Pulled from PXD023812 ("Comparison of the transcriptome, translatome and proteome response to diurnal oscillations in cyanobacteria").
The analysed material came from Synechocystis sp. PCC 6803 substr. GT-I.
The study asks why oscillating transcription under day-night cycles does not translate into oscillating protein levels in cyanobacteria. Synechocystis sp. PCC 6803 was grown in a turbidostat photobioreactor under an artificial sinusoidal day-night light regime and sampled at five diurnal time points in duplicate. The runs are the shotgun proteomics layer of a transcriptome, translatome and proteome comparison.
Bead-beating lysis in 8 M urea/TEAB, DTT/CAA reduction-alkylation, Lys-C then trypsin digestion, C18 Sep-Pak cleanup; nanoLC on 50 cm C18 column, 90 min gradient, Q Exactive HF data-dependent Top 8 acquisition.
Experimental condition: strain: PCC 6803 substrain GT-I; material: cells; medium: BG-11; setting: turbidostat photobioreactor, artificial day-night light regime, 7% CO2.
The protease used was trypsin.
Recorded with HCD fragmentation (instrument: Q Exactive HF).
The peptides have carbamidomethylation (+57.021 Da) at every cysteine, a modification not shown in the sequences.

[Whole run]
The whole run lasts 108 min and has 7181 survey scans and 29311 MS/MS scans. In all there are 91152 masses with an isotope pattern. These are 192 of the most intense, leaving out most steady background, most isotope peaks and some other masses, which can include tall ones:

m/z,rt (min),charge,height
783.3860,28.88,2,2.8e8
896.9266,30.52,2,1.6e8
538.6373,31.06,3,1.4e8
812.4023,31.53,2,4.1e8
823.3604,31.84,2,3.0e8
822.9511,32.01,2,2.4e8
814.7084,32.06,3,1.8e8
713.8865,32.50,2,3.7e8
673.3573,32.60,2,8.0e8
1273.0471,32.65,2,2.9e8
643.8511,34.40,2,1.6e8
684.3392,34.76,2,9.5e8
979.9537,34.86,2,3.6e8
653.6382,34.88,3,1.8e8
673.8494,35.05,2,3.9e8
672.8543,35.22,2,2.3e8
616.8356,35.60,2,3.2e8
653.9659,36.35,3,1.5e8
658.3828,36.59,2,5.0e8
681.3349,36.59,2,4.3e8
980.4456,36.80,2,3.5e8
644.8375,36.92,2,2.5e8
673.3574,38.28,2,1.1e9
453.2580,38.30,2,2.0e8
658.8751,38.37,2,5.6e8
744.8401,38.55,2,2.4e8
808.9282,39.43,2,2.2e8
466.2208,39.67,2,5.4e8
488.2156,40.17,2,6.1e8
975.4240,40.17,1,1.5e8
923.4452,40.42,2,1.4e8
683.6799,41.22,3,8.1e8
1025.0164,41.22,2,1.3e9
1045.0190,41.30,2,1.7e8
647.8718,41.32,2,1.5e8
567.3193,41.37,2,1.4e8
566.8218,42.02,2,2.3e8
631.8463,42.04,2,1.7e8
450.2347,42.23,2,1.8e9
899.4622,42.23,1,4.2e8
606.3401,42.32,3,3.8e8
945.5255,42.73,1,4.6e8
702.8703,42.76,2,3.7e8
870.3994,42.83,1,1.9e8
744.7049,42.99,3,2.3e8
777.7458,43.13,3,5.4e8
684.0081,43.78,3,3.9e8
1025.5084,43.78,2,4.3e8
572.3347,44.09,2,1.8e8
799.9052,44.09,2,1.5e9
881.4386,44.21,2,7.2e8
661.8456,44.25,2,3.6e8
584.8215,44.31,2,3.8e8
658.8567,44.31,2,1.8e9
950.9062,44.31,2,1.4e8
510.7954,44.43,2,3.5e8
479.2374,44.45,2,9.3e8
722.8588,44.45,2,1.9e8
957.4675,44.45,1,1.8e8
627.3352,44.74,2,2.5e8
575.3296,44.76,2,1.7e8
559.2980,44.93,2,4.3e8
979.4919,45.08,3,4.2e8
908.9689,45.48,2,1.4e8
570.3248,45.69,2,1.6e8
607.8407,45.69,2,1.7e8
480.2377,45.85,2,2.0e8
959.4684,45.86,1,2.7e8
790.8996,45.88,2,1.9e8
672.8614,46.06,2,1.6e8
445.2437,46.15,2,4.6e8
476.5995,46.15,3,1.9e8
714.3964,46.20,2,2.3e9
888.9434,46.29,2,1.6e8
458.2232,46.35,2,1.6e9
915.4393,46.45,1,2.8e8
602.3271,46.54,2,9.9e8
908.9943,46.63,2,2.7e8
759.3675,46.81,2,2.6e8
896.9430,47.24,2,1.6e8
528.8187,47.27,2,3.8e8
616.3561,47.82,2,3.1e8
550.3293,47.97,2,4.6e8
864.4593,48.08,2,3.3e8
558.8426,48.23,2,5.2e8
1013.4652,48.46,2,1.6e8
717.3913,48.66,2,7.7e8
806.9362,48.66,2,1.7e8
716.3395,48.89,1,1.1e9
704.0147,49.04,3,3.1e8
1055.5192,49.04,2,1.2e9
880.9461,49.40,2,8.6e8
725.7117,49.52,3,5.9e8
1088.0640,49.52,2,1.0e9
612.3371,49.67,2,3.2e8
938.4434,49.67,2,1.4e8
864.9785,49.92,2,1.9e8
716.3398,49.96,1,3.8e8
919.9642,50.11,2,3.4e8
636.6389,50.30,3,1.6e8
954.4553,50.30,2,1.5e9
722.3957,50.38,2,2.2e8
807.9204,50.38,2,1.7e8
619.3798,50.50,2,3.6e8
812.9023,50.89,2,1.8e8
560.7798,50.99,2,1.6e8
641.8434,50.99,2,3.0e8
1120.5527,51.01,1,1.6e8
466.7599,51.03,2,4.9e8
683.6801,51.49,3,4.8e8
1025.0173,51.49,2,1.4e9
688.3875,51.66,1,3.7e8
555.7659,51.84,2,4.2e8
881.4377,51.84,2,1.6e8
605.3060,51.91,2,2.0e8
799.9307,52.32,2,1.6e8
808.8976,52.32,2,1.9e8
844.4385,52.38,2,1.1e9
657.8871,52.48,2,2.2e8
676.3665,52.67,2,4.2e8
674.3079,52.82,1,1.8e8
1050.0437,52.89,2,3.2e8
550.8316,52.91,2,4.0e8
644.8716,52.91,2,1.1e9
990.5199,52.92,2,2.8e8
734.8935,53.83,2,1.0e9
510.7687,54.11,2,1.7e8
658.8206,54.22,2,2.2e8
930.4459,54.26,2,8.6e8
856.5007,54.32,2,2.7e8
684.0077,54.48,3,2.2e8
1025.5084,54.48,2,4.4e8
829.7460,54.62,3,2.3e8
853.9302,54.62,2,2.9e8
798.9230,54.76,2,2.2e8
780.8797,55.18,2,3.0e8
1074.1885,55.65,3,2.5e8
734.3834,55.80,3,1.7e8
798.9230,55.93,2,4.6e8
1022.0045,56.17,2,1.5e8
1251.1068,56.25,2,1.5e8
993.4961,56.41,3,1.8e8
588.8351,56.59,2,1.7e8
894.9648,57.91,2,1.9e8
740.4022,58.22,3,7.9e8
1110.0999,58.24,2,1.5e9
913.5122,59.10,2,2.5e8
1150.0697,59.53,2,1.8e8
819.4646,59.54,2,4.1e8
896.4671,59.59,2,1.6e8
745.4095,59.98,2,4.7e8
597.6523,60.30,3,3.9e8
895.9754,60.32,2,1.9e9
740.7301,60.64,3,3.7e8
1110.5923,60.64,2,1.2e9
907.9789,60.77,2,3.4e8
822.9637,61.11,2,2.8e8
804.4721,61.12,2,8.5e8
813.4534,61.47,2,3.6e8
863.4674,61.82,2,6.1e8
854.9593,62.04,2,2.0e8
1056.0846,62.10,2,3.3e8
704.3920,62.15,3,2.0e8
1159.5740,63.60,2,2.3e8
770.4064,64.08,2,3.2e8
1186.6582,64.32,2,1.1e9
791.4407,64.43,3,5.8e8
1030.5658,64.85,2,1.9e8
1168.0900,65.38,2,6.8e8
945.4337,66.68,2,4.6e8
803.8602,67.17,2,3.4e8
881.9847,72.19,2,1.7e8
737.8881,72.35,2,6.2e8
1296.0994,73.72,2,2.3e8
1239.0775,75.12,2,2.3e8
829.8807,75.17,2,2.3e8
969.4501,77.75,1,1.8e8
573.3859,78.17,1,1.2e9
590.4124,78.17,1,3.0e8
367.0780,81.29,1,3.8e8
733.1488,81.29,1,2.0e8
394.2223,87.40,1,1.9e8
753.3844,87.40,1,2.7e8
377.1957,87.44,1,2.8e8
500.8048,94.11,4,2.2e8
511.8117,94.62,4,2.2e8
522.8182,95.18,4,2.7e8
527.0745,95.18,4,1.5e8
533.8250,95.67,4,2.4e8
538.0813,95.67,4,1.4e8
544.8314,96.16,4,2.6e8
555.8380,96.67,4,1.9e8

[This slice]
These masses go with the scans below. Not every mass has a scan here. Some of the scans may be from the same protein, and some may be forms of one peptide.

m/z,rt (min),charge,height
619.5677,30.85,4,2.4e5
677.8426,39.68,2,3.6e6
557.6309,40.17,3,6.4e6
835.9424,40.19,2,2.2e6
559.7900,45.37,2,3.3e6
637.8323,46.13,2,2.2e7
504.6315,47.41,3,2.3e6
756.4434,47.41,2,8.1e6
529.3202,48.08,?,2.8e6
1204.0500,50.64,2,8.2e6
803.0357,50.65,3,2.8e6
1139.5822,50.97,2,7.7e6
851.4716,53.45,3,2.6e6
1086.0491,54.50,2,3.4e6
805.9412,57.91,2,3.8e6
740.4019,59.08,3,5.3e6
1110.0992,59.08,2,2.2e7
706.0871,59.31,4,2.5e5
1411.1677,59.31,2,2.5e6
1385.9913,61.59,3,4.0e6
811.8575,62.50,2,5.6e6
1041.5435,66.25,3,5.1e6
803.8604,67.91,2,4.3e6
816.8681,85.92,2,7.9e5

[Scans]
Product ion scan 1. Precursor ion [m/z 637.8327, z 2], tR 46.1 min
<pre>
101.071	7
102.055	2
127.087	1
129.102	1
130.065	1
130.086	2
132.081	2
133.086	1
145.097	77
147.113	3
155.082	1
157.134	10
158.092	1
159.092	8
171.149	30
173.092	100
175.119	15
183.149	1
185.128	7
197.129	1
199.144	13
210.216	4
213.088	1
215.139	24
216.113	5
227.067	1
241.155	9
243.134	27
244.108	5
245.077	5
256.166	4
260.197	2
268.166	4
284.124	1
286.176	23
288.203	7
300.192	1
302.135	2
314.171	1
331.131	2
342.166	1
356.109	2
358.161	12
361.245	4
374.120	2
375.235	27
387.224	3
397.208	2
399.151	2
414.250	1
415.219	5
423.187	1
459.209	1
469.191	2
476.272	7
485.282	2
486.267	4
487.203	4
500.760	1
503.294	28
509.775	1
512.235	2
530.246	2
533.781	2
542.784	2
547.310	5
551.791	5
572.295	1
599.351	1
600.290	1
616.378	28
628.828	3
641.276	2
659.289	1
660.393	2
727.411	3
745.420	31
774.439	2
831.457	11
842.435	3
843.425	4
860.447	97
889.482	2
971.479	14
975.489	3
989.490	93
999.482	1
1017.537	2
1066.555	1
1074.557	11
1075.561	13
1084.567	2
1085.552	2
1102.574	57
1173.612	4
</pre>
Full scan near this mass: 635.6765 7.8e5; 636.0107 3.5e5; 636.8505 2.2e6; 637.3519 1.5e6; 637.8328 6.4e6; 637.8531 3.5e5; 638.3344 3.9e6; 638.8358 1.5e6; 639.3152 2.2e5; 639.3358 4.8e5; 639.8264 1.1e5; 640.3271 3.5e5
Proposed sequence: TALEDELQSLR
Confidence: secure
Protein: Sll1665 protein (sll1665, P72805)
Fragment matches: 101.071 immonium Q | 102.055 immonium E | 145.097 a(2) | 155.082 b(2)-H2O | 157.134 internal AL-CO | 158.092 y(1)-NH3 | 173.092 b(2) | 175.119 y(1) | 185.128 internal AL | 215.139 internal LE-CO | 227.067 internal ED-H2O | 243.134 internal LE | 245.077 internal ED | 268.166 b(3)-H2O | 286.176 b(3) | 288.203 y(2) | 314.171 internal ALE | 356.109 internal EDE-H2O | 358.161 internal LED | 374.120 internal EDE | 375.235 y(3) | 387.224 a(4) | 397.208 b(4)-H2O | 415.219 b(4) | 485.282 y(4)-H2O | 486.267 y(4)-NH3 | 487.203 internal LEDE | 503.294 y(4) | 512.235 b(5)-H2O | 530.246 b(5) | 542.784 y(9)-H2O 2+ | 551.791 y(9) 2+ | 599.351 y(5)-NH3 | 616.378 y(5) | 628.828 prec-H2O 2+ | 641.276 b(6)-H2O | 659.289 b(6) | 727.411 y(6)-H2O | 745.420 y(6) | 842.435 y(7)-H2O | 843.425 y(7)-NH3 | 860.447 y(7) | 971.479 y(8)-H2O | 989.490 y(8) | 1084.567 y(9)-H2O | 1085.552 y(9)-NH3 | 1102.574 y(9) | 1173.612 y(10)

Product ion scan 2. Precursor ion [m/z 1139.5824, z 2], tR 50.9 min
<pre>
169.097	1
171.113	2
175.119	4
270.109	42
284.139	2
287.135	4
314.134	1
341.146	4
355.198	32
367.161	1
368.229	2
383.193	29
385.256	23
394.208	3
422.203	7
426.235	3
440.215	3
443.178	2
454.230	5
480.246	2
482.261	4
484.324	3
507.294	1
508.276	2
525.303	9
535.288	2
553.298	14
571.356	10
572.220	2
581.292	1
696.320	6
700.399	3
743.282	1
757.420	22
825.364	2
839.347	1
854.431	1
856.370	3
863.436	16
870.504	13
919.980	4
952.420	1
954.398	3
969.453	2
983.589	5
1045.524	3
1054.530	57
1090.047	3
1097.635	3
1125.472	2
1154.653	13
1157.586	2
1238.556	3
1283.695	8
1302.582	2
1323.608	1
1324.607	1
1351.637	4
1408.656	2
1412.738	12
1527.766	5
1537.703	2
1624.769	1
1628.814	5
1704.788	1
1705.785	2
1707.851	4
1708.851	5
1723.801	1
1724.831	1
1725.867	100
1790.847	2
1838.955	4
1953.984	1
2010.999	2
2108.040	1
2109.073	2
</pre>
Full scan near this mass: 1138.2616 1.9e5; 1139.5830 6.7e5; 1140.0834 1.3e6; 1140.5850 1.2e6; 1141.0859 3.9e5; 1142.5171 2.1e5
Proposed sequence: VAPGDIPTDEEGNIIGESVPIR
Confidence: secure
Protein: DNA-directed RNA polymerase subunit beta (rpoB, P77965)
Fragment matches: 169.097 internal AP | 171.113 b(2) | 175.119 y(1) | 270.109 internal PGD | 314.134 internal PTD | 341.146 internal APGD | 368.229 y(3)-NH3 | 383.193 internal PGDI | 385.256 y(3) | 422.203 b(5)-H2O | 440.215 b(5) | 443.178 internal PTDE | 480.246 internal PGDIP | 484.324 y(4) | 525.303 a(6) | 535.288 b(6)-H2O | 553.298 b(6) | 571.356 y(5) | 572.220 internal PTDEE | 581.292 internal PGDIPT | 700.399 y(6) | 757.420 y(7) | 854.431 y(16)-H2O 2+ | 863.436 y(16) 2+ | 870.504 y(8) | 919.980 y(17) 2+ | 983.589 y(9) | 1045.524 y(20)-H2O 2+ | 1054.530 y(20) 2+ | 1090.047 y(21) 2+ | 1097.635 y(10) | 1154.653 y(11) | 1283.695 y(12) | 1408.656 b(14) | 1412.738 y(13) | 1527.766 y(14) | 1628.814 y(15) | 1707.851 y(16)-H2O | 1708.851 y(16)-NH3 | 1725.867 y(16) | 1838.955 y(17) | 1953.984 y(18) | 2010.999 y(19) | 2108.040 y(20)

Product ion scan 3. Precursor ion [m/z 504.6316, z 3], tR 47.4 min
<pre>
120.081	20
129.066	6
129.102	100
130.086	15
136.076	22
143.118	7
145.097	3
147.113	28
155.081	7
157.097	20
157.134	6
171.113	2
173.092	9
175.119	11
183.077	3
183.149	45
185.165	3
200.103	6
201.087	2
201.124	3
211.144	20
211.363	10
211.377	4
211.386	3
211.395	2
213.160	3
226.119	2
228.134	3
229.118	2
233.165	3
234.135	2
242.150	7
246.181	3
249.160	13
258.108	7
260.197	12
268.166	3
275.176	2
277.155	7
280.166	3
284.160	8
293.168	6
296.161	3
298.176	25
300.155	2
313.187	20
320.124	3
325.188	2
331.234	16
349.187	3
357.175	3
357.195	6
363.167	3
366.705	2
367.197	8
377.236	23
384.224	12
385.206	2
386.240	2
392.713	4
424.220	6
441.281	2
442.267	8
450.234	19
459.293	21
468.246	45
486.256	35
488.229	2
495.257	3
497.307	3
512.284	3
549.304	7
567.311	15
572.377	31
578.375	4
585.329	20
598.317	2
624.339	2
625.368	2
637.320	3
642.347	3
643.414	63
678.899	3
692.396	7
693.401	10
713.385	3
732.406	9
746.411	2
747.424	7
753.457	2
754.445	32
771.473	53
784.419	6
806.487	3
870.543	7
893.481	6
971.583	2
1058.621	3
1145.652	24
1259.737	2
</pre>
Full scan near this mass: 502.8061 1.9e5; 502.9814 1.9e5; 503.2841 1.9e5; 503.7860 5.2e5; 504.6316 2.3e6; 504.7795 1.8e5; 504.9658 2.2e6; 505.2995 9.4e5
Proposed sequence: GVPISSTVQAIQAIK
Confidence: secure
Protein: Allophycocyanin beta chain (apcB, Q01952)
Fragment matches: 129.102 a(2) | 130.086 y(1)-NH3 | 147.113 y(1) | 157.097 b(2) | 183.149 internal PI-CO | 200.103 internal QA | 201.124 internal IS | 211.144 internal PI | 228.134 internal VQ | 242.150 internal IQ | 260.197 y(2) | 280.166 internal PIS-H2O | 298.176 internal PIS | 313.187 internal QAI | 331.234 y(3) | 384.224 internal AIQA | 385.206 internal PISS | 386.240 y(7) 2+ | 441.281 y(4)-H2O | 442.267 y(4)-NH3 | 459.293 y(4) | 486.256 internal PISST | 572.377 y(5) | 624.339 b(7)-H2O | 642.347 b(7) | 643.414 y(6) | 754.445 y(7)-NH3 | 771.473 y(7) | 870.543 y(8) | 971.583 y(9) | 1058.621 y(10) | 1145.652 y(11)

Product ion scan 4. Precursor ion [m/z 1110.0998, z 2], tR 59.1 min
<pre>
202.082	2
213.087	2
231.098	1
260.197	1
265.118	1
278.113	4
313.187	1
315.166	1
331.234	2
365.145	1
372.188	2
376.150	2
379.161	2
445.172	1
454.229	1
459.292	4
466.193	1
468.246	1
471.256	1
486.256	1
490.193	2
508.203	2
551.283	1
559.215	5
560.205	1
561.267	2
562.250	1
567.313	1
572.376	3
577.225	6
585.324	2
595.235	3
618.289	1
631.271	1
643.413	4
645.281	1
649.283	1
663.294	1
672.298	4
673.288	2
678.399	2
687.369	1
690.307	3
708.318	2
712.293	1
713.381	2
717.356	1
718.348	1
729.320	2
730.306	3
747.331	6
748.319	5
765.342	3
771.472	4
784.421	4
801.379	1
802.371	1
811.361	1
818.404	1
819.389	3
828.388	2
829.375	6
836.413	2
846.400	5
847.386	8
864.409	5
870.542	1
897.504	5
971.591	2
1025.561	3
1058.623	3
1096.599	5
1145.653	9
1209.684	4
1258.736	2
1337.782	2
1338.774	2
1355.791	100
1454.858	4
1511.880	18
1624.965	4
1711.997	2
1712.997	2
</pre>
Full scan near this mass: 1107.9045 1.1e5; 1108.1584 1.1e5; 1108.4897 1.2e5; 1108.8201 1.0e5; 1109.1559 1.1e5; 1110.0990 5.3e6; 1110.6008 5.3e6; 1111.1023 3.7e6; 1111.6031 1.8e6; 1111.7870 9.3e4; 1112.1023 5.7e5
Relative to scan 3, this peptide measures about 707.31 Da heavier. Shared peaks include scan 3's y(4), y(5), y(6), y(7), y(8), y(9), y(10) and y(11). Moved by the same mass: scan 3's b(2) to 864.409 (b(8) here).
Proposed sequence: ETYNSLGVPISSTVQAIQAIK
Confidence: secure
Protein: Allophycocyanin beta chain (apcB, Q01952)
Fragment matches: 202.082 internal NS | 213.087 b(2)-H2O | 231.098 b(2) | 260.197 y(2) | 265.118 internal TY | 278.113 internal YN | 313.187 internal QAI | 315.166 internal NSL | 331.234 y(3) | 365.145 internal YNS | 372.188 internal NSLG | 376.150 b(3)-H2O | 379.161 internal TYN | 459.292 y(4) | 466.193 internal TYNS | 486.256 internal PISST | 490.193 b(4)-H2O | 508.203 b(4) | 572.376 y(5) | 577.225 b(5)-H2O | 585.324 internal PISSTV | 595.235 b(5) | 643.413 y(6) | 678.399 y(13) 2+ | 690.307 b(6)-H2O | 708.318 b(6) | 747.331 b(7)-H2O | 748.319 b(7)-NH3 | 765.342 b(7) | 771.472 y(7) | 836.413 a(8) | 846.400 b(8)-H2O | 847.386 b(8)-NH3 | 864.409 b(8) | 870.542 y(8) | 971.591 y(9) | 1058.623 y(10) | 1145.653 y(11) | 1258.736 y(12) | 1337.782 y(13)-H2O | 1338.774 y(13)-NH3 | 1355.791 y(13) | 1454.858 y(14) | 1511.880 y(15) | 1624.965 y(16) | 1711.997 y(17) | 1712.997 y(17) isotope

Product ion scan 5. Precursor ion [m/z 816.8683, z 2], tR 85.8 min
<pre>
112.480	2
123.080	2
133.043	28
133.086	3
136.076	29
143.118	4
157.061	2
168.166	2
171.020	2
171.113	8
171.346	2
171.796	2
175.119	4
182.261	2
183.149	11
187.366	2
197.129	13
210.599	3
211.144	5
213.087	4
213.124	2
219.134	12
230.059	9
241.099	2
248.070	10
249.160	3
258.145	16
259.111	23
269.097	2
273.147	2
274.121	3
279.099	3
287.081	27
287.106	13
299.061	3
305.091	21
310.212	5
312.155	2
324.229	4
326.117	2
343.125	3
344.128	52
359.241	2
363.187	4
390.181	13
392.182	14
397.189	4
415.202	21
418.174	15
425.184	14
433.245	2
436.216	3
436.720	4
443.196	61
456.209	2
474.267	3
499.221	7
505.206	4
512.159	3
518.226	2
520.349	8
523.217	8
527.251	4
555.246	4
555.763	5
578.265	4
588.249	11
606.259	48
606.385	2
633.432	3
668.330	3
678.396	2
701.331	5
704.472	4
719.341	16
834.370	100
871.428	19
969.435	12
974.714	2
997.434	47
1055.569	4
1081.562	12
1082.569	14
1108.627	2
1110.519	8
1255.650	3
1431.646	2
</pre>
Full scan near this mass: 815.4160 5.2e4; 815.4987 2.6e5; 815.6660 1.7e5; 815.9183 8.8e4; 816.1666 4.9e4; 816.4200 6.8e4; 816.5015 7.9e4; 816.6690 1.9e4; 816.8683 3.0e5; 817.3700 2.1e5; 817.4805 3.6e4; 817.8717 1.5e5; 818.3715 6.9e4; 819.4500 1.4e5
Proposed sequence: [Delta:H(2)C(2)]-EMGVYLDYICSGLS
Confidence: probable
Protein: Allophycocyanin beta chain (apcB, Q01952)
Fragment matches: 133.043 immonium C(cam) | 136.076 immonium Y | 143.118 internal GL-CO | 171.113 internal GL | 219.134 y(2) | 230.059 internal CS-H2O | 248.070 internal CS | 258.145 y(3)-H2O | 259.111 a(2) | 269.097 b(2)-H2O | 274.121 internal IC | 279.099 internal DY | 287.081 internal CSG-H2O | 287.106 b(2) | 305.091 internal CSG | 326.117 b(3)-H2O | 344.128 b(3) | 363.187 y(4) | 392.182 internal YLD | 415.202 a(4) | 418.174 internal ICSG | 425.184 b(4)-H2O | 433.245 internal GVYL | 443.196 b(4) | 505.206 y(5)-H2O | 523.217 y(5) | 555.246 internal YLDY | 578.265 a(5) | 588.249 b(5)-H2O | 606.259 b(5) | 701.331 b(6)-H2O | 719.341 b(6) | 834.370 b(7) | 969.435 a(8) | 997.434 b(8) | 1110.519 b(9)

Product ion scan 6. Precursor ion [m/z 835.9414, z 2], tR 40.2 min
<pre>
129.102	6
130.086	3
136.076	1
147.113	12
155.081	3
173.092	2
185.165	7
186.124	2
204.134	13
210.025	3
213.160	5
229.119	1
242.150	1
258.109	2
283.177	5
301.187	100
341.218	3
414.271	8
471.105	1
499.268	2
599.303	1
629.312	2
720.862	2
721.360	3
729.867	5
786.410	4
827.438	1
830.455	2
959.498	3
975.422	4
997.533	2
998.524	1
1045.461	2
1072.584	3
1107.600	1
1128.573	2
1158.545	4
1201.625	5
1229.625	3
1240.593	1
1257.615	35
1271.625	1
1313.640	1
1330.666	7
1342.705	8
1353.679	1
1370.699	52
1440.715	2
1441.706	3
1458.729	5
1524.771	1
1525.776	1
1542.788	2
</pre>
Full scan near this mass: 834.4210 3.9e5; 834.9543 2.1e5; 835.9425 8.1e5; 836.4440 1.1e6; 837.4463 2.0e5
Proposed sequence: VLQEELERMEIPGK
Confidence: secure
Protein: Nucleoid-associated protein slr1847 (slr1847, P73057)
Fragment matches: 129.102 y(1)-H2O | 130.086 y(1)-NH3 | 147.113 y(1) | 155.081 internal PG | 185.165 a(2) | 186.124 y(2)-H2O | 204.134 y(2) | 213.160 b(2) | 242.150 internal LQ | 258.109 internal QE | 283.177 y(3)-H2O | 301.187 y(3) | 341.218 b(3) | 414.271 y(4) | 499.268 b(8) 2+ | 599.303 b(5) | 629.312 b(10) 2+ | 720.862 y(12)-H2O 2+ | 721.360 y(12)-NH3 2+ | 729.867 y(12) 2+ | 786.410 y(13) 2+ | 827.438 prec-NH3 2+ | 830.455 y(7) | 959.498 y(8) | 997.533 b(8) | 1072.584 y(9) | 1128.573 b(9) | 1201.625 y(10) | 1229.625 a(10) | 1240.593 b(10)-NH3 | 1257.615 b(10) | 1313.640 y(11)-NH3 | 1330.666 y(11) | 1342.705 a(11) | 1353.679 b(11)-NH3 | 1370.699 b(11) | 1440.715 y(12)-H2O | 1441.706 y(12)-NH3 | 1458.729 y(12) | 1524.771 b(13) | 1525.776 b(13) isotope

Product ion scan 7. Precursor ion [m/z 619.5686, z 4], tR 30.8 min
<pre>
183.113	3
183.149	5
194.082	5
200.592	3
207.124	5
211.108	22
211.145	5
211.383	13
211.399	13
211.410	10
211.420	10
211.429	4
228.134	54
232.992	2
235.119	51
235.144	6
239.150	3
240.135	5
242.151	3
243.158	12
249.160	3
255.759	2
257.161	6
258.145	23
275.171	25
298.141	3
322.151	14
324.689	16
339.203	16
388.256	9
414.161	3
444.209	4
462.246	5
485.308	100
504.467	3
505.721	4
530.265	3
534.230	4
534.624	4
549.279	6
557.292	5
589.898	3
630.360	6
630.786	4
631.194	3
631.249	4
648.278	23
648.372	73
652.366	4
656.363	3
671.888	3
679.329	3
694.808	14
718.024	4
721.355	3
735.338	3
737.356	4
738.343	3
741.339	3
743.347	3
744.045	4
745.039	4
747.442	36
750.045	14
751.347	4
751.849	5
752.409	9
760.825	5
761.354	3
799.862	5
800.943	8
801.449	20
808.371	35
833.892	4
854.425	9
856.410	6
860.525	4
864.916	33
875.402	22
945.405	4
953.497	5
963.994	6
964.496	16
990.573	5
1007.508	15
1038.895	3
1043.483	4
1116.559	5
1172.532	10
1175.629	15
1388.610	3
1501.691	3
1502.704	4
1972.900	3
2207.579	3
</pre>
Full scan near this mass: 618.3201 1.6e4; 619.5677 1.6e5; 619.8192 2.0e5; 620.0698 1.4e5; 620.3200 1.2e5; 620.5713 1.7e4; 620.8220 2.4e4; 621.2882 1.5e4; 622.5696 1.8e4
Proposed sequence: VQPHSPDNPAEKGEEIVYPIQK
Confidence: secure
Protein: DNA-directed RNA polymerase subunit beta (rpoB, P77965)
Fragment matches: 183.149 internal PI-CO | 207.124 internal PH-CO | 211.108 b(2)-NH3 | 211.145 internal PI | 228.134 b(2) | 235.119 internal PH | 242.151 internal IQ | 243.158 y(4) 2+ | 257.161 y(2)-H2O | 258.145 y(2)-NH3 | 275.171 y(2) | 298.141 internal PAE | 322.151 internal PHS | 324.689 y(5) 2+ | 339.203 internal PIQ | 388.256 y(3) | 414.161 internal SPDN | 444.209 internal EKGE | 462.246 b(4) | 485.308 y(4) | 534.230 internal PHSPD | 549.279 b(5) | 648.278 internal PHSPDN | 648.372 y(5) | 652.366 y(11) 2+ | 679.329 b(13) 2+ | 735.338 b(14)-NH3 2+ | 743.347 b(7)-H2O | 747.442 y(6) | 750.045 y(20) 3+ | 752.409 y(13) 2+ | 761.354 b(7) | 799.862 b(15)-NH3 2+ | 808.371 b(15) 2+ | 860.525 y(7) | 864.916 b(16) 2+ | 875.402 b(8) | 963.994 y(17) 2+ | 1007.508 y(18) 2+ | 1043.483 b(10) | 1172.532 b(11) | 1175.629 y(10)

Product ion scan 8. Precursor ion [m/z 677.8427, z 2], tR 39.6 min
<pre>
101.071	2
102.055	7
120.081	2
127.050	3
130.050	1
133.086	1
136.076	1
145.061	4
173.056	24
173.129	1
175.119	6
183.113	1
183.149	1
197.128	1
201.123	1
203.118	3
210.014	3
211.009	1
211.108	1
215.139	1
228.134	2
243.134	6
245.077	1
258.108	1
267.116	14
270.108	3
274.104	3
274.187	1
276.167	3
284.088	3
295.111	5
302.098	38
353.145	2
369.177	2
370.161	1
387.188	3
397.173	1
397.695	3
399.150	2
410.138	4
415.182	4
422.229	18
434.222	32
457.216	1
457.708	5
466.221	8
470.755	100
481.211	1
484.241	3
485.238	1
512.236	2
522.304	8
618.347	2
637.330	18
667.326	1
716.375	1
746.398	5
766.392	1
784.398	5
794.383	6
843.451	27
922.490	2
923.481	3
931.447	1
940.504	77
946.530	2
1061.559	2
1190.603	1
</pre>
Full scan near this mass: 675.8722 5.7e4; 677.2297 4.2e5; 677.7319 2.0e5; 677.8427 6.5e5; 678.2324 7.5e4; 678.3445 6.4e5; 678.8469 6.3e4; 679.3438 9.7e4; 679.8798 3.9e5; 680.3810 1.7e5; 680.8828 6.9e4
Proposed sequence: GDELPPGANMVVR
Confidence: secure
Protein: DNA-directed RNA polymerase subunit beta (rpoB, P77965)
Fragment matches: 102.055 immonium E | 145.061 a(2) | 173.056 b(2) | 175.119 y(1) | 215.139 internal EL-CO | 243.134 internal EL | 245.077 internal DE | 274.104 a(3) | 274.187 y(2) | 284.088 b(3)-H2O | 302.098 b(3) | 387.188 a(4) | 397.173 b(4)-H2O | 415.182 b(4) | 422.229 y(8) 2+ | 470.755 y(9) 2+ | 484.241 a(5) | 512.236 b(5) | 746.398 y(7) | 843.451 y(8) | 923.481 y(9)-NH3 | 940.504 y(9)

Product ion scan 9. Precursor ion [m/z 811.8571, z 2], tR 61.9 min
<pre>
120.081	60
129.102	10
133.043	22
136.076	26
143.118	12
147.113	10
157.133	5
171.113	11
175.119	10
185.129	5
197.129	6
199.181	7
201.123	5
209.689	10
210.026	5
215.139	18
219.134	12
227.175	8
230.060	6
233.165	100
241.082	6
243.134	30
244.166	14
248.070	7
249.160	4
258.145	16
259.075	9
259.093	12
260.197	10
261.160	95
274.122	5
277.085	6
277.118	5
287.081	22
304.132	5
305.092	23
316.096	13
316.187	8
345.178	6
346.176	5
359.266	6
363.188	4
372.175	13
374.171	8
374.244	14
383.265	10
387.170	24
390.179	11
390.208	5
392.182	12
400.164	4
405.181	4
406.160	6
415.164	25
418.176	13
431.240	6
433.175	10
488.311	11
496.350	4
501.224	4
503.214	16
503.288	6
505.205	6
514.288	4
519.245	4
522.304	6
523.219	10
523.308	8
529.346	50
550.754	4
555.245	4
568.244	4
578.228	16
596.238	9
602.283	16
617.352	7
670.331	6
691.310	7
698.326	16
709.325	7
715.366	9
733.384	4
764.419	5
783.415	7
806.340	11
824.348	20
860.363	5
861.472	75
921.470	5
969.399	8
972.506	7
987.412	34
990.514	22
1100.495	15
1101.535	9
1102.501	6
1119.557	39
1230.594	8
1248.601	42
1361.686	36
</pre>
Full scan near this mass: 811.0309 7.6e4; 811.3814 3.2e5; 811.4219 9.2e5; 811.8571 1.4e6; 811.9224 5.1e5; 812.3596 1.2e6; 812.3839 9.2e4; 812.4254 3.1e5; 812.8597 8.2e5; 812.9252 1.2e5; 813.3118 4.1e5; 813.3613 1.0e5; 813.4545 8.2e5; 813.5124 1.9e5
Compared with scan 5, this peptide measures about 10.02 Da lighter. Shared peaks include that scan's y(2), y(4) and y(5). Shifted by that mass: scan 5's b(2) to 277.085, b(4) to 433.175, b(5) to 596.238, b(6) to 709.325, b(7) to 824.348.
Proposed sequence: EM[Oxidation]GVYLDYICSGLS
Confidence: secure
Protein: Allophycocyanin beta chain (apcB, Q01952)
Fragment matches: 133.043 immonium C(cam) | 136.076 immonium Y | 201.123 y(2)-H2O | 219.134 y(2) | 258.145 y(3)-H2O | 259.075 b(2)-H2O | 277.085 b(2) | 316.096 b(3)-H2O | 345.178 y(4)-H2O | 363.188 y(4) | 405.181 a(4) | 415.164 b(4)-H2O | 433.175 b(4) | 505.205 y(5)-H2O | 523.219 y(5) | 568.244 a(5) | 578.228 b(5)-H2O | 596.238 b(5) | 691.310 b(6)-H2O | 709.325 b(6) | 806.340 b(7)-H2O | 824.348 b(7) | 969.399 b(8)-H2O | 987.412 b(8) | 1100.495 b(9)
Likely co-fragmented peptide: FLLEEEPFEEVLK, 2+, precursor 811.42. Ions: 147.113 y(1) | 260.197 y(2) | 261.160 b(2) | 359.266 y(3) | 374.244 b(3) | 488.311 y(4) | 503.288 b(4) | 617.352 y(5) | 764.419 y(6) | 861.472 y(7) | 990.514 y(8) | 1119.557 y(9) | 1248.601 y(10) | 1361.686 y(11)

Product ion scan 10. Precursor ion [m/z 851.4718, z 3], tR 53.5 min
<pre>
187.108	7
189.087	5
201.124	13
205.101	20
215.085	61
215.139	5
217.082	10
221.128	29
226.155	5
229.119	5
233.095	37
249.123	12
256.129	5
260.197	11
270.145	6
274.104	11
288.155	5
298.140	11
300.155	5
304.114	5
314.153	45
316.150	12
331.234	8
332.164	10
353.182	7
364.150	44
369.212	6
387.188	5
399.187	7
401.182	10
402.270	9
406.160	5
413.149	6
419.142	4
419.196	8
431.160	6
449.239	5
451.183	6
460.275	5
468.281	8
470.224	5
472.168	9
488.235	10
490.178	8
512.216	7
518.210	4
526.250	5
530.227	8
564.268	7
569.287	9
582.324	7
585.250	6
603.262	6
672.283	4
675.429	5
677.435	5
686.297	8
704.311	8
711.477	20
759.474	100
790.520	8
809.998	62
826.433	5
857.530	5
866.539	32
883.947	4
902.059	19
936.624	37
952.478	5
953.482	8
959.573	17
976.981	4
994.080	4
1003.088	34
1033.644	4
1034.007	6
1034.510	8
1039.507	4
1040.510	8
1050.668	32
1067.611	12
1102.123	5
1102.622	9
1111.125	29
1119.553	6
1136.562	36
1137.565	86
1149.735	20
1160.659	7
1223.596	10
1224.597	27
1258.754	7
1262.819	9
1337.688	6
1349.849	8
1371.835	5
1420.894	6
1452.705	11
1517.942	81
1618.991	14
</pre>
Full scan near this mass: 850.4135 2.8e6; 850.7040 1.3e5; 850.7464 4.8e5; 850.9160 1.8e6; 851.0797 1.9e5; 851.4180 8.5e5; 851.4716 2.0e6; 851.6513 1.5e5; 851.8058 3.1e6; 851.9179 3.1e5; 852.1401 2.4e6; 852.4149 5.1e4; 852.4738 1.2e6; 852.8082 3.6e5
Proposed sequence: MTVSESDALTPASLVNPKPLVAAIK
Confidence: secure
Protein: DNA-directed RNA polymerase subunit beta (rpoB, P77965)
Fragment matches: 187.108 internal VS | 189.087 internal SE-CO | 201.124 internal TV | 205.101 a(2) | 215.085 b(2)-H2O | 215.139 internal LT | 217.082 internal SE | 226.155 internal PK | 233.095 b(2) | 256.129 internal PAS | 260.197 y(2) | 270.145 internal TPA | 274.104 internal SDA | 288.155 internal TVS | 298.140 internal VSE-H2O | 300.155 internal DAL | 304.114 internal SES | 314.153 b(3)-H2O | 316.150 internal VSE | 331.234 y(3) | 332.164 b(3) | 369.212 internal PASL | 387.188 internal SDAL | 401.182 b(4)-H2O | 402.270 y(4) | 419.142 internal SESD | 419.196 b(4) | 468.281 internal PASLV | 530.227 b(5)-H2O | 582.324 internal PASLVN | 675.429 y(13) 2+ | 711.477 y(7) | 759.474 y(15) 2+ | 809.998 y(16) 2+ | 857.530 y(17)-H2O 2+ | 866.539 y(17) 2+ | 902.059 y(18) 2+ | 936.624 y(9) | 959.573 y(19) 2+ | 994.080 y(20)-H2O 2+ | 1003.088 y(20) 2+ | 1033.644 y(10)-NH3 | 1050.668 y(10) | 1067.611 y(21) 2+ | 1102.123 y(22)-H2O 2+ | 1102.622 y(22)-NH3 2+ | 1111.125 y(22) 2+ | 1149.735 y(11) | 1160.659 y(23) 2+ | 1262.819 y(12) | 1349.849 y(13) | 1420.894 y(14) | 1517.942 y(15) | 1618.991 y(16)

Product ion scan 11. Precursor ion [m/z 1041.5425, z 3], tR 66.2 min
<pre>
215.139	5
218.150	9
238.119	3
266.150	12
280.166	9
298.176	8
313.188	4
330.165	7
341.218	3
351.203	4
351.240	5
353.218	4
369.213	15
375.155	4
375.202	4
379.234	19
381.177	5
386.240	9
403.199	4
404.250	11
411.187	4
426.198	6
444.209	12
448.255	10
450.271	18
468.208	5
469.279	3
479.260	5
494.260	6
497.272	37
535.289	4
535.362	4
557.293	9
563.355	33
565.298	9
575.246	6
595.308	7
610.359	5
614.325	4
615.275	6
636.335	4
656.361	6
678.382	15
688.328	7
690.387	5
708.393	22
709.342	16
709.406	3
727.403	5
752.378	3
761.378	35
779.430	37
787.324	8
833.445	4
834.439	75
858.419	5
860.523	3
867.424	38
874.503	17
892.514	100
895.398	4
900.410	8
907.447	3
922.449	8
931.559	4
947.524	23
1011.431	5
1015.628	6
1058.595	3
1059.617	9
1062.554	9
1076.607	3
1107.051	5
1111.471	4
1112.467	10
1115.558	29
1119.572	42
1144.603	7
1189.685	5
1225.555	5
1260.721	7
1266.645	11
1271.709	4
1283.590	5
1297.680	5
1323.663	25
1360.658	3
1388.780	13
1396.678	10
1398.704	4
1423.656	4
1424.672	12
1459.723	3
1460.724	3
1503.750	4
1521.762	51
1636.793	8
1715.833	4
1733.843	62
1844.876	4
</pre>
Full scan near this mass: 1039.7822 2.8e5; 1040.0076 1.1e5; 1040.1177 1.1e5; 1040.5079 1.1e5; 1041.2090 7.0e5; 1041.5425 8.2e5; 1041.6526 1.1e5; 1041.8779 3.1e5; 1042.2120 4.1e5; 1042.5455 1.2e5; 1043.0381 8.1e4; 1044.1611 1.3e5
Proposed sequence: unassigned

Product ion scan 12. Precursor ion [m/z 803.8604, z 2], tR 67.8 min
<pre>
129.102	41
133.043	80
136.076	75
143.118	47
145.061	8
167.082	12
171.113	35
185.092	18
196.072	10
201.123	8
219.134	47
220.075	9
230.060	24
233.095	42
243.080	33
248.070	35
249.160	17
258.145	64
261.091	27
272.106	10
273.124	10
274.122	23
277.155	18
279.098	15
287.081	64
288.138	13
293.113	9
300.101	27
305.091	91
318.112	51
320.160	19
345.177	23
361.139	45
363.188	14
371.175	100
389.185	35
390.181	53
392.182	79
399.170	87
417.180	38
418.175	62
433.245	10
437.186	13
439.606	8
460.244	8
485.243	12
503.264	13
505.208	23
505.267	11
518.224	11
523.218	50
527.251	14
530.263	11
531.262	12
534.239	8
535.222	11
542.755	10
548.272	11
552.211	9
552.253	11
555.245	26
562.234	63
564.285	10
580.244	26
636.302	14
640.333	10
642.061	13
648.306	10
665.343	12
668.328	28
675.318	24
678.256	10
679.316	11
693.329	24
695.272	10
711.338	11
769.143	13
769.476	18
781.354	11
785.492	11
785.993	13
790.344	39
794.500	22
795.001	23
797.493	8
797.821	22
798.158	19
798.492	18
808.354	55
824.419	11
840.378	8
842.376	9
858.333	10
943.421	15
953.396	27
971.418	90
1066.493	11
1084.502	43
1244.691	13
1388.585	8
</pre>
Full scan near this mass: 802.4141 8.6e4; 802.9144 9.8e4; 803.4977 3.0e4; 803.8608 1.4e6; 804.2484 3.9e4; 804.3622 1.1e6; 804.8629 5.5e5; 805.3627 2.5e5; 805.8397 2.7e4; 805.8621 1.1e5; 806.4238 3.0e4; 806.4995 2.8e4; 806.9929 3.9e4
Compared with scan 9, this peptide measures about 15.99 Da lighter. Recurring here: that scan's y(2), y(4) and y(5). Shifted by that mass: that scan's b(2) to 261.091, b(4) to 417.180, b(5) to 580.244, b(6) to 693.329, b(7) to 808.354.
Proposed sequence: EMGVYLDYICSGLS
Confidence: secure
Protein: Allophycocyanin beta chain (apcB, Q01952)
Fragment matches: 133.043 immonium C(cam) | 136.076 immonium Y | 143.118 internal GL-CO | 145.061 internal SG | 171.113 internal GL | 201.123 y(2)-H2O | 219.134 y(2) | 220.075 internal CS-CO | 230.060 internal CS-H2O | 233.095 a(2) | 243.080 b(2)-H2O | 248.070 internal CS | 249.160 internal YL-CO | 258.145 y(3)-H2O | 261.091 b(2) | 274.122 internal IC | 277.155 internal YL | 279.098 internal DY | 287.081 internal CSG-H2O | 288.138 internal MGV | 300.101 b(3)-H2O | 305.091 internal CSG | 318.112 b(3) | 320.160 internal GVY | 345.177 y(4)-H2O | 363.188 y(4) | 389.185 a(4) | 392.182 internal YLD | 399.170 b(4)-H2O | 417.180 b(4) | 418.175 internal ICSG | 433.245 internal GVYL | 437.186 internal YIC | 505.208 y(5)-H2O | 505.267 internal LDYI | 523.218 y(5) | 552.211 internal DYIC | 552.253 a(5) | 555.245 internal YLDY | 562.234 b(5)-H2O | 580.244 b(5) | 636.302 y(6) | 675.318 b(6)-H2O | 693.329 b(6) | 781.354 y(7)-H2O | 790.344 b(7)-H2O | 808.354 b(7) | 943.421 a(8) | 971.418 b(8) | 1066.493 b(9)-H2O | 1084.502 b(9) | 1388.585 b(12)

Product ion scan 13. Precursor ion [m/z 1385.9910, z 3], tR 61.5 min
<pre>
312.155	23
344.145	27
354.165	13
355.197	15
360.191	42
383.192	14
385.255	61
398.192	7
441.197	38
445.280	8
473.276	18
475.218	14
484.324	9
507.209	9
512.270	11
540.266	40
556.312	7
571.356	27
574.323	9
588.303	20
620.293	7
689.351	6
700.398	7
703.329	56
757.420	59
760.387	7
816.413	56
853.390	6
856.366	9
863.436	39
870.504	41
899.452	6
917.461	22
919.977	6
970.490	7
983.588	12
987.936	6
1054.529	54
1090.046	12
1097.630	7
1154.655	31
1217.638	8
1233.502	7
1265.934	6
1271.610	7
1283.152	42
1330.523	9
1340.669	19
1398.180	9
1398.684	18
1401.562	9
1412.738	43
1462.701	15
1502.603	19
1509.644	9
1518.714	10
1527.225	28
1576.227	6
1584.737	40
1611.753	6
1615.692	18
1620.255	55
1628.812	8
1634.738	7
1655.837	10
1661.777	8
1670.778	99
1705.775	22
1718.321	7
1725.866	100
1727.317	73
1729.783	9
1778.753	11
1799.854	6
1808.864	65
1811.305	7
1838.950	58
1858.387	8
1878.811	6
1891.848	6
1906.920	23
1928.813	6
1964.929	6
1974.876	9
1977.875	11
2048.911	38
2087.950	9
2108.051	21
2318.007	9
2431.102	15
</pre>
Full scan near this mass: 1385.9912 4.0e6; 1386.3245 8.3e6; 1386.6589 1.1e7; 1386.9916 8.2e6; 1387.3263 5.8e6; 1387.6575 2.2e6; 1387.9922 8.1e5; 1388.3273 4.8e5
Relative to scan 2, this peptide measures about 1877.80 Da heavier. Recurring here: that scan's y(15), y(16), y(16) 2+, y(17), y(17) 2+, y(20), y(20) 2+ and y(21) 2+. Shifted by that mass: scan 2's b(2) to 2048.911 (b(18) here), b(5) to 2318.007 (b(21) here), b(6) to 2431.102 (b(22) here).
Proposed sequence: DLDPVYLTADEEDDMRVAPGDIPTDEEGNIIGESVPIR
Confidence: secure
Protein: DNA-directed RNA polymerase subunit beta (rpoB, P77965)
Fragment matches: 312.155 internal DPV | 344.145 b(3) | 360.191 internal PVY | 383.192 internal PGDI | 385.255 y(3) | 441.197 b(4) | 473.276 internal PVYL | 475.218 internal DPVY | 484.324 y(4) | 512.270 a(5) | 540.266 b(5) | 571.356 y(5) | 574.323 internal PVYLT | 700.398 y(6) | 703.329 b(6) | 757.420 y(7) | 816.413 b(7) | 863.436 y(16) 2+ | 870.504 y(8) | 899.452 b(8)-H2O | 917.461 b(8) | 919.977 y(17) 2+ | 970.490 b(9)-H2O | 983.588 y(9) | 1054.529 y(20) 2+ | 1090.046 y(21) 2+ | 1097.630 y(10) | 1154.655 y(11) | 1217.638 y(23) 2+ | 1271.610 y(35) 3+ | 1283.152 y(24) 2+ | 1340.669 y(25) 2+ | 1398.180 y(26) 2+ | 1398.684 y(26) 2+ isotope | 1412.738 y(13) | 1462.701 y(27) 2+ | 1518.714 y(28)-NH3 2+ | 1527.225 y(28) 2+ | 1576.227 y(29)-NH3 2+ | 1584.737 y(29) 2+ | 1611.753 y(30)-NH3 2+ | 1620.255 y(30) 2+ | 1628.812 y(15) | 1634.738 b(30)-H2O 2+ | 1661.777 y(31)-H2O 2+ | 1670.778 y(31) 2+ | 1718.321 y(32)-H2O 2+ | 1725.866 y(16) | 1727.317 y(32) 2+ | 1799.854 y(33)-H2O 2+ | 1808.864 y(33) 2+ | 1838.950 y(17) | 1858.387 y(34) 2+ | 1878.811 b(16) | 1906.920 y(35) 2+ | 1977.875 b(17) | 2048.911 b(18) | 2108.051 y(20) | 2318.007 b(21) | 2431.102 b(22)

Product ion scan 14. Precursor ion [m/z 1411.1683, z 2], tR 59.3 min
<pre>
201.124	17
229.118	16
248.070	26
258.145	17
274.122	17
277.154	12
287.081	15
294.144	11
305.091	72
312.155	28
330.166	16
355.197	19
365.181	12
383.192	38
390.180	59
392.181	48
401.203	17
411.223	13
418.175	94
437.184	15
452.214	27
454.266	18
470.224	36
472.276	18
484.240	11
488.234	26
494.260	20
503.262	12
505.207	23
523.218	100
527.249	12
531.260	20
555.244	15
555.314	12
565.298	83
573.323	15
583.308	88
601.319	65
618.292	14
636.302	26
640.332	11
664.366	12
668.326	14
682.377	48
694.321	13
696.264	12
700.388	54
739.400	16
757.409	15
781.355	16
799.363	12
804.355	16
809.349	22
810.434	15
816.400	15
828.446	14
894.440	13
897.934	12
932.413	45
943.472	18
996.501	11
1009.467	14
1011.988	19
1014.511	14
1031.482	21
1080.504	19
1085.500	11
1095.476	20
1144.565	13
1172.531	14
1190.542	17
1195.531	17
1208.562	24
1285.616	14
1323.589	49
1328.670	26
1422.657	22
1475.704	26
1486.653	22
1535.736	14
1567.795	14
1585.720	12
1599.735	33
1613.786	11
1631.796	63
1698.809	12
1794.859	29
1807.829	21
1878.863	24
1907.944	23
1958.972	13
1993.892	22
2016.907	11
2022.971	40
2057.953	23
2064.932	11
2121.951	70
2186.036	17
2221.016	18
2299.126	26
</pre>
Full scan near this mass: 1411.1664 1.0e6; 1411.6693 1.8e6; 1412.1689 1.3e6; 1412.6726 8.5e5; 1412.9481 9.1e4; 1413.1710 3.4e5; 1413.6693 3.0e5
Relative to scan 9, the neutral mass is about 1198.62 Da heavier. Shared peaks include scan 9's y(5). Moved by the same mass: that scan's b(2) to 1475.704 (b(15) here), b(4) to 1631.796 (b(17) here), b(5) to 1794.859 (b(18) here), b(6) to 1907.944 (b(19) here), b(7) to 2022.971 (b(20) here).
Proposed sequence: EVTASLVGADAGKEM[Oxidation]GVYLDYICSGLS
Confidence: secure
Protein: Allophycocyanin beta chain (apcB, Q01952)
Fragment matches: 201.124 a(2) | 229.118 b(2) | 248.070 internal CS | 258.145 y(3)-H2O | 274.122 internal IC | 277.154 internal YL | 287.081 internal CSG-H2O | 305.091 internal CSG | 312.155 b(3)-H2O | 330.166 b(3) | 383.192 b(4)-H2O | 392.181 internal YLD | 401.203 b(4) | 418.175 internal ICSG | 437.184 internal YIC | 470.224 b(5)-H2O | 488.234 b(5) | 505.207 y(5)-H2O | 523.218 y(5) | 555.244 internal YLDY | 573.323 a(6) | 583.308 b(6)-H2O | 601.319 b(6) | 618.292 y(6)-H2O | 636.302 y(6) | 682.377 b(7)-H2O | 700.388 b(7) | 739.400 b(8)-H2O | 757.409 b(8) | 781.355 y(7)-H2O | 799.363 y(7) | 810.434 b(9)-H2O | 816.400 b(17) 2+ | 828.446 b(9) | 897.934 b(18) 2+ | 943.472 b(10) | 996.501 b(11)-H2O | 1009.467 y(9)-H2O | 1011.988 b(20) 2+ | 1014.511 b(11) | 1172.531 y(10)-H2O | 1190.542 y(10) | 1328.670 b(14) | 1475.704 b(15) | 1567.795 b(17)-CH4SO | 1613.786 b(17)-H2O | 1631.796 b(17) | 1794.859 b(18) | 1807.829 y(16) | 1878.863 y(17) | 1907.944 b(19) | 1958.972 b(20)-CH4SO | 1993.892 y(18) | 2022.971 b(20) | 2057.953 y(20)-CH4SO | 2064.932 y(19) | 2121.951 y(20) | 2186.036 b(21) | 2221.016 y(21) | 2299.126 b(22)

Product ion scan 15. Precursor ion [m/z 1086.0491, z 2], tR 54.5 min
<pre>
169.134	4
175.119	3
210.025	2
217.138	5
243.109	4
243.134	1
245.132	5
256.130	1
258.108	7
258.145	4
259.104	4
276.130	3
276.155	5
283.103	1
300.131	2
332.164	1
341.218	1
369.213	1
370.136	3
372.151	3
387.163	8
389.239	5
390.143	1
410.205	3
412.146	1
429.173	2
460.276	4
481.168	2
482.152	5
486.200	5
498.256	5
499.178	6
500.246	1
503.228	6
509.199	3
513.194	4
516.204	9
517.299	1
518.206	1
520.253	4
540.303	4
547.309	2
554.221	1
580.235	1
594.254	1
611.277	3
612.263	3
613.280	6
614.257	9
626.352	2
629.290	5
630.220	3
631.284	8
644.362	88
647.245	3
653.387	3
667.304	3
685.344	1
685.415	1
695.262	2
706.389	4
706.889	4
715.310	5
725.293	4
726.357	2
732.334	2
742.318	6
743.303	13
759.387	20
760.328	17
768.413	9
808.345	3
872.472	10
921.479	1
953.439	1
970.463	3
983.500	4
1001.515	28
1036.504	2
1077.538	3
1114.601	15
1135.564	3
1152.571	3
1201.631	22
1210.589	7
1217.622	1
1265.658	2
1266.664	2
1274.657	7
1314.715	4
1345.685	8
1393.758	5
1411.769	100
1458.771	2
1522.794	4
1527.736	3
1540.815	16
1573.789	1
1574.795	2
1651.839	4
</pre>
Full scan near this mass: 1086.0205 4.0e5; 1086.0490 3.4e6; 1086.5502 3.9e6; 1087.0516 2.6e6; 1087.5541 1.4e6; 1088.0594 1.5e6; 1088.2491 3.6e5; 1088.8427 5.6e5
Proposed sequence: LMSGNQEPLSIEIDPSALEK
Confidence: secure
Protein: Nucleoid-associated protein slr1847 (slr1847, P73057)
Fragment matches: 217.138 a(2) | 243.109 internal NQ | 243.134 internal IE | 245.132 b(2) | 256.130 internal PSA | 258.108 internal QE | 258.145 y(2)-H2O | 259.104 internal SGN | 276.155 y(2) | 300.131 internal GNQ | 332.164 b(3) | 369.213 internal PSAL | 372.151 internal NQE | 387.163 internal SGNQ | 389.239 y(3) | 390.143 internal MSGN | 429.173 internal GNQE | 460.276 y(4) | 486.200 b(5)-NH3 | 498.256 internal PSALE | 503.228 b(5) | 540.303 internal PLSIE | 547.309 y(5) | 613.280 b(6)-H2O | 614.257 b(6)-NH3 | 626.352 y(6)-H2O | 631.284 b(6) | 644.362 y(6) | 653.387 internal PLSIEI | 706.389 y(13) 2+ | 706.889 y(13) 2+ isotope | 732.334 a(7) | 742.318 b(7)-H2O | 743.303 b(7)-NH3 | 759.387 y(7) | 760.328 b(7) | 872.472 y(8) | 953.439 b(9)-NH3 | 970.463 b(9) | 983.500 y(9)-H2O | 1001.515 y(9) | 1077.538 prec-NH3 2+ | 1114.601 y(10) | 1152.571 b(11)-H2O | 1201.631 y(11) | 1314.715 y(12) | 1393.758 y(13)-H2O | 1411.769 y(13) | 1522.794 y(14)-H2O | 1527.736 b(14) | 1540.815 y(14) | 1651.839 y(15)-NH3

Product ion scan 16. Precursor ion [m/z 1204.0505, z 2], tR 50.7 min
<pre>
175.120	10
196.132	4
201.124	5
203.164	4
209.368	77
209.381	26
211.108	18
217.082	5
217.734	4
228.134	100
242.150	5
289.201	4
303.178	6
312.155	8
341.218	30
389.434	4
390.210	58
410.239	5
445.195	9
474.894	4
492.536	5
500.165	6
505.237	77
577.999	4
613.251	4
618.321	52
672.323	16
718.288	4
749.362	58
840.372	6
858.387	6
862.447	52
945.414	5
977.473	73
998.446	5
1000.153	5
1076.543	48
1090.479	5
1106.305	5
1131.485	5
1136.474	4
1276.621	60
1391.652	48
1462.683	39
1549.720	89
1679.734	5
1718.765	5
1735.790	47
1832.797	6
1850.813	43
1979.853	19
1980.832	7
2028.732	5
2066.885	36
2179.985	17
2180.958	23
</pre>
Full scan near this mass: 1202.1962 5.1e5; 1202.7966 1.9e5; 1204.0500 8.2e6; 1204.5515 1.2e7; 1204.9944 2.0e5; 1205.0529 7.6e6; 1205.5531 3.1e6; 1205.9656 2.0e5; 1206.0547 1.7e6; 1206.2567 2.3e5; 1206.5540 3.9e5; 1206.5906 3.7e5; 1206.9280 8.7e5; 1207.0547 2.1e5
Proposed sequence: VQLSEDGESADAEVDLMIDSQR
Confidence: secure
Protein: DNA-directed RNA polymerase subunit beta (rpoB, P77965)
Fragment matches: 175.120 y(1) | 201.124 internal LS | 211.108 b(2)-NH3 | 217.082 internal SE | 228.134 b(2) | 242.150 internal QL | 303.178 y(2) | 341.218 b(3) | 390.210 y(3) | 410.239 b(4)-H2O | 445.195 internal LSED | 505.237 y(4) | 618.321 y(5) | 672.323 b(6) | 749.362 y(6) | 840.372 b(8)-H2O | 858.387 b(8) | 862.447 y(7) | 945.414 b(9) | 977.473 y(8) | 998.446 b(10)-H2O | 1076.543 y(9) | 1090.479 y(20) 2+ | 1131.485 b(11) | 1276.621 y(11) | 1391.652 y(12) | 1462.683 y(13) | 1549.720 y(14) | 1718.765 y(16)-NH3 | 1735.790 y(16) | 1832.797 y(17)-H2O | 1850.813 y(17) | 1979.853 y(18) | 2066.885 y(19) | 2179.985 y(20)

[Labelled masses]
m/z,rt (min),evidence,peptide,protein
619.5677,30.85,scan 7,VQPHSPDNPAEKGEEIVYPIQK,rpoB
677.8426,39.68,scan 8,GDELPPGANMVVR,rpoB
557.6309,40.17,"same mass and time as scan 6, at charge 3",VLQEELERMEIPGK,slr1847
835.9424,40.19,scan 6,VLQEELERMEIPGK,slr1847
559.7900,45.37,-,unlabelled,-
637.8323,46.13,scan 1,TALEDELQSLR,Sll1665 protein (P72805)
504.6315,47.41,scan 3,GVPISSTVQAIQAIK,apcB
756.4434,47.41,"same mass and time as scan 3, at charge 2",GVPISSTVQAIQAIK,apcB
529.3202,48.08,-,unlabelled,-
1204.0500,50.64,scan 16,VQLSEDGESADAEVDLMIDSQR,rpoB
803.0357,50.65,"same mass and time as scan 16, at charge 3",VQLSEDGESADAEVDLMIDSQR,rpoB
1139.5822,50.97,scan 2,VAPGDIPTDEEGNIIGESVPIR,rpoB
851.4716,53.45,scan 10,MTVSESDALTPASLVNPKPLVAAIK,rpoB
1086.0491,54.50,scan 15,LMSGNQEPLSIEIDPSALEK,slr1847
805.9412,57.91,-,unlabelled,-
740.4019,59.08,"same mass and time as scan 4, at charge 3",ETYNSLGVPISSTVQAIQAIK,apcB
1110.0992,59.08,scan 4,ETYNSLGVPISSTVQAIQAIK,apcB
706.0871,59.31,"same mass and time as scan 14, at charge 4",EVTASLVGADAGKEM[Oxidation]GVYLDYICSGLS,apcB
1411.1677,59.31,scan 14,EVTASLVGADAGKEM[Oxidation]GVYLDYICSGLS,apcB
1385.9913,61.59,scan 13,DLDPVYLTADEEDDMRVAPGDIPTDEEGNIIGESVPIR,rpoB
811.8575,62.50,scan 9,EM[Oxidation]GVYLDYICSGLS,apcB
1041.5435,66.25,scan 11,unlabelled,-
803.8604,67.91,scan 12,EMGVYLDYICSGLS,apcB
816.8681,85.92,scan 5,[Delta:H(2)C(2)]-EMGVYLDYICSGLS,apcB

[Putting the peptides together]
- Scans 2, 7, 8, 10, 13 and 16: 6 peptides of DNA-directed RNA polymerase subunit beta (rpoB, P77965). These scans cover residues 333-357, 456-493, 590-611, 795-807 and 1059-1080 of its 1102 residues.
- Scans 3, 4, 5, 9, 12 and 14: 4 peptides of Allophycocyanin beta chain (apcB, Q01952). These scans cover residues 114-161 of its 161 residues.
- Scans 6 and 15: 2 peptides of Nucleoid-associated protein slr1847 (slr1847, P73057). These scans cover residues 33-46 and 55-74 of its 114 residues.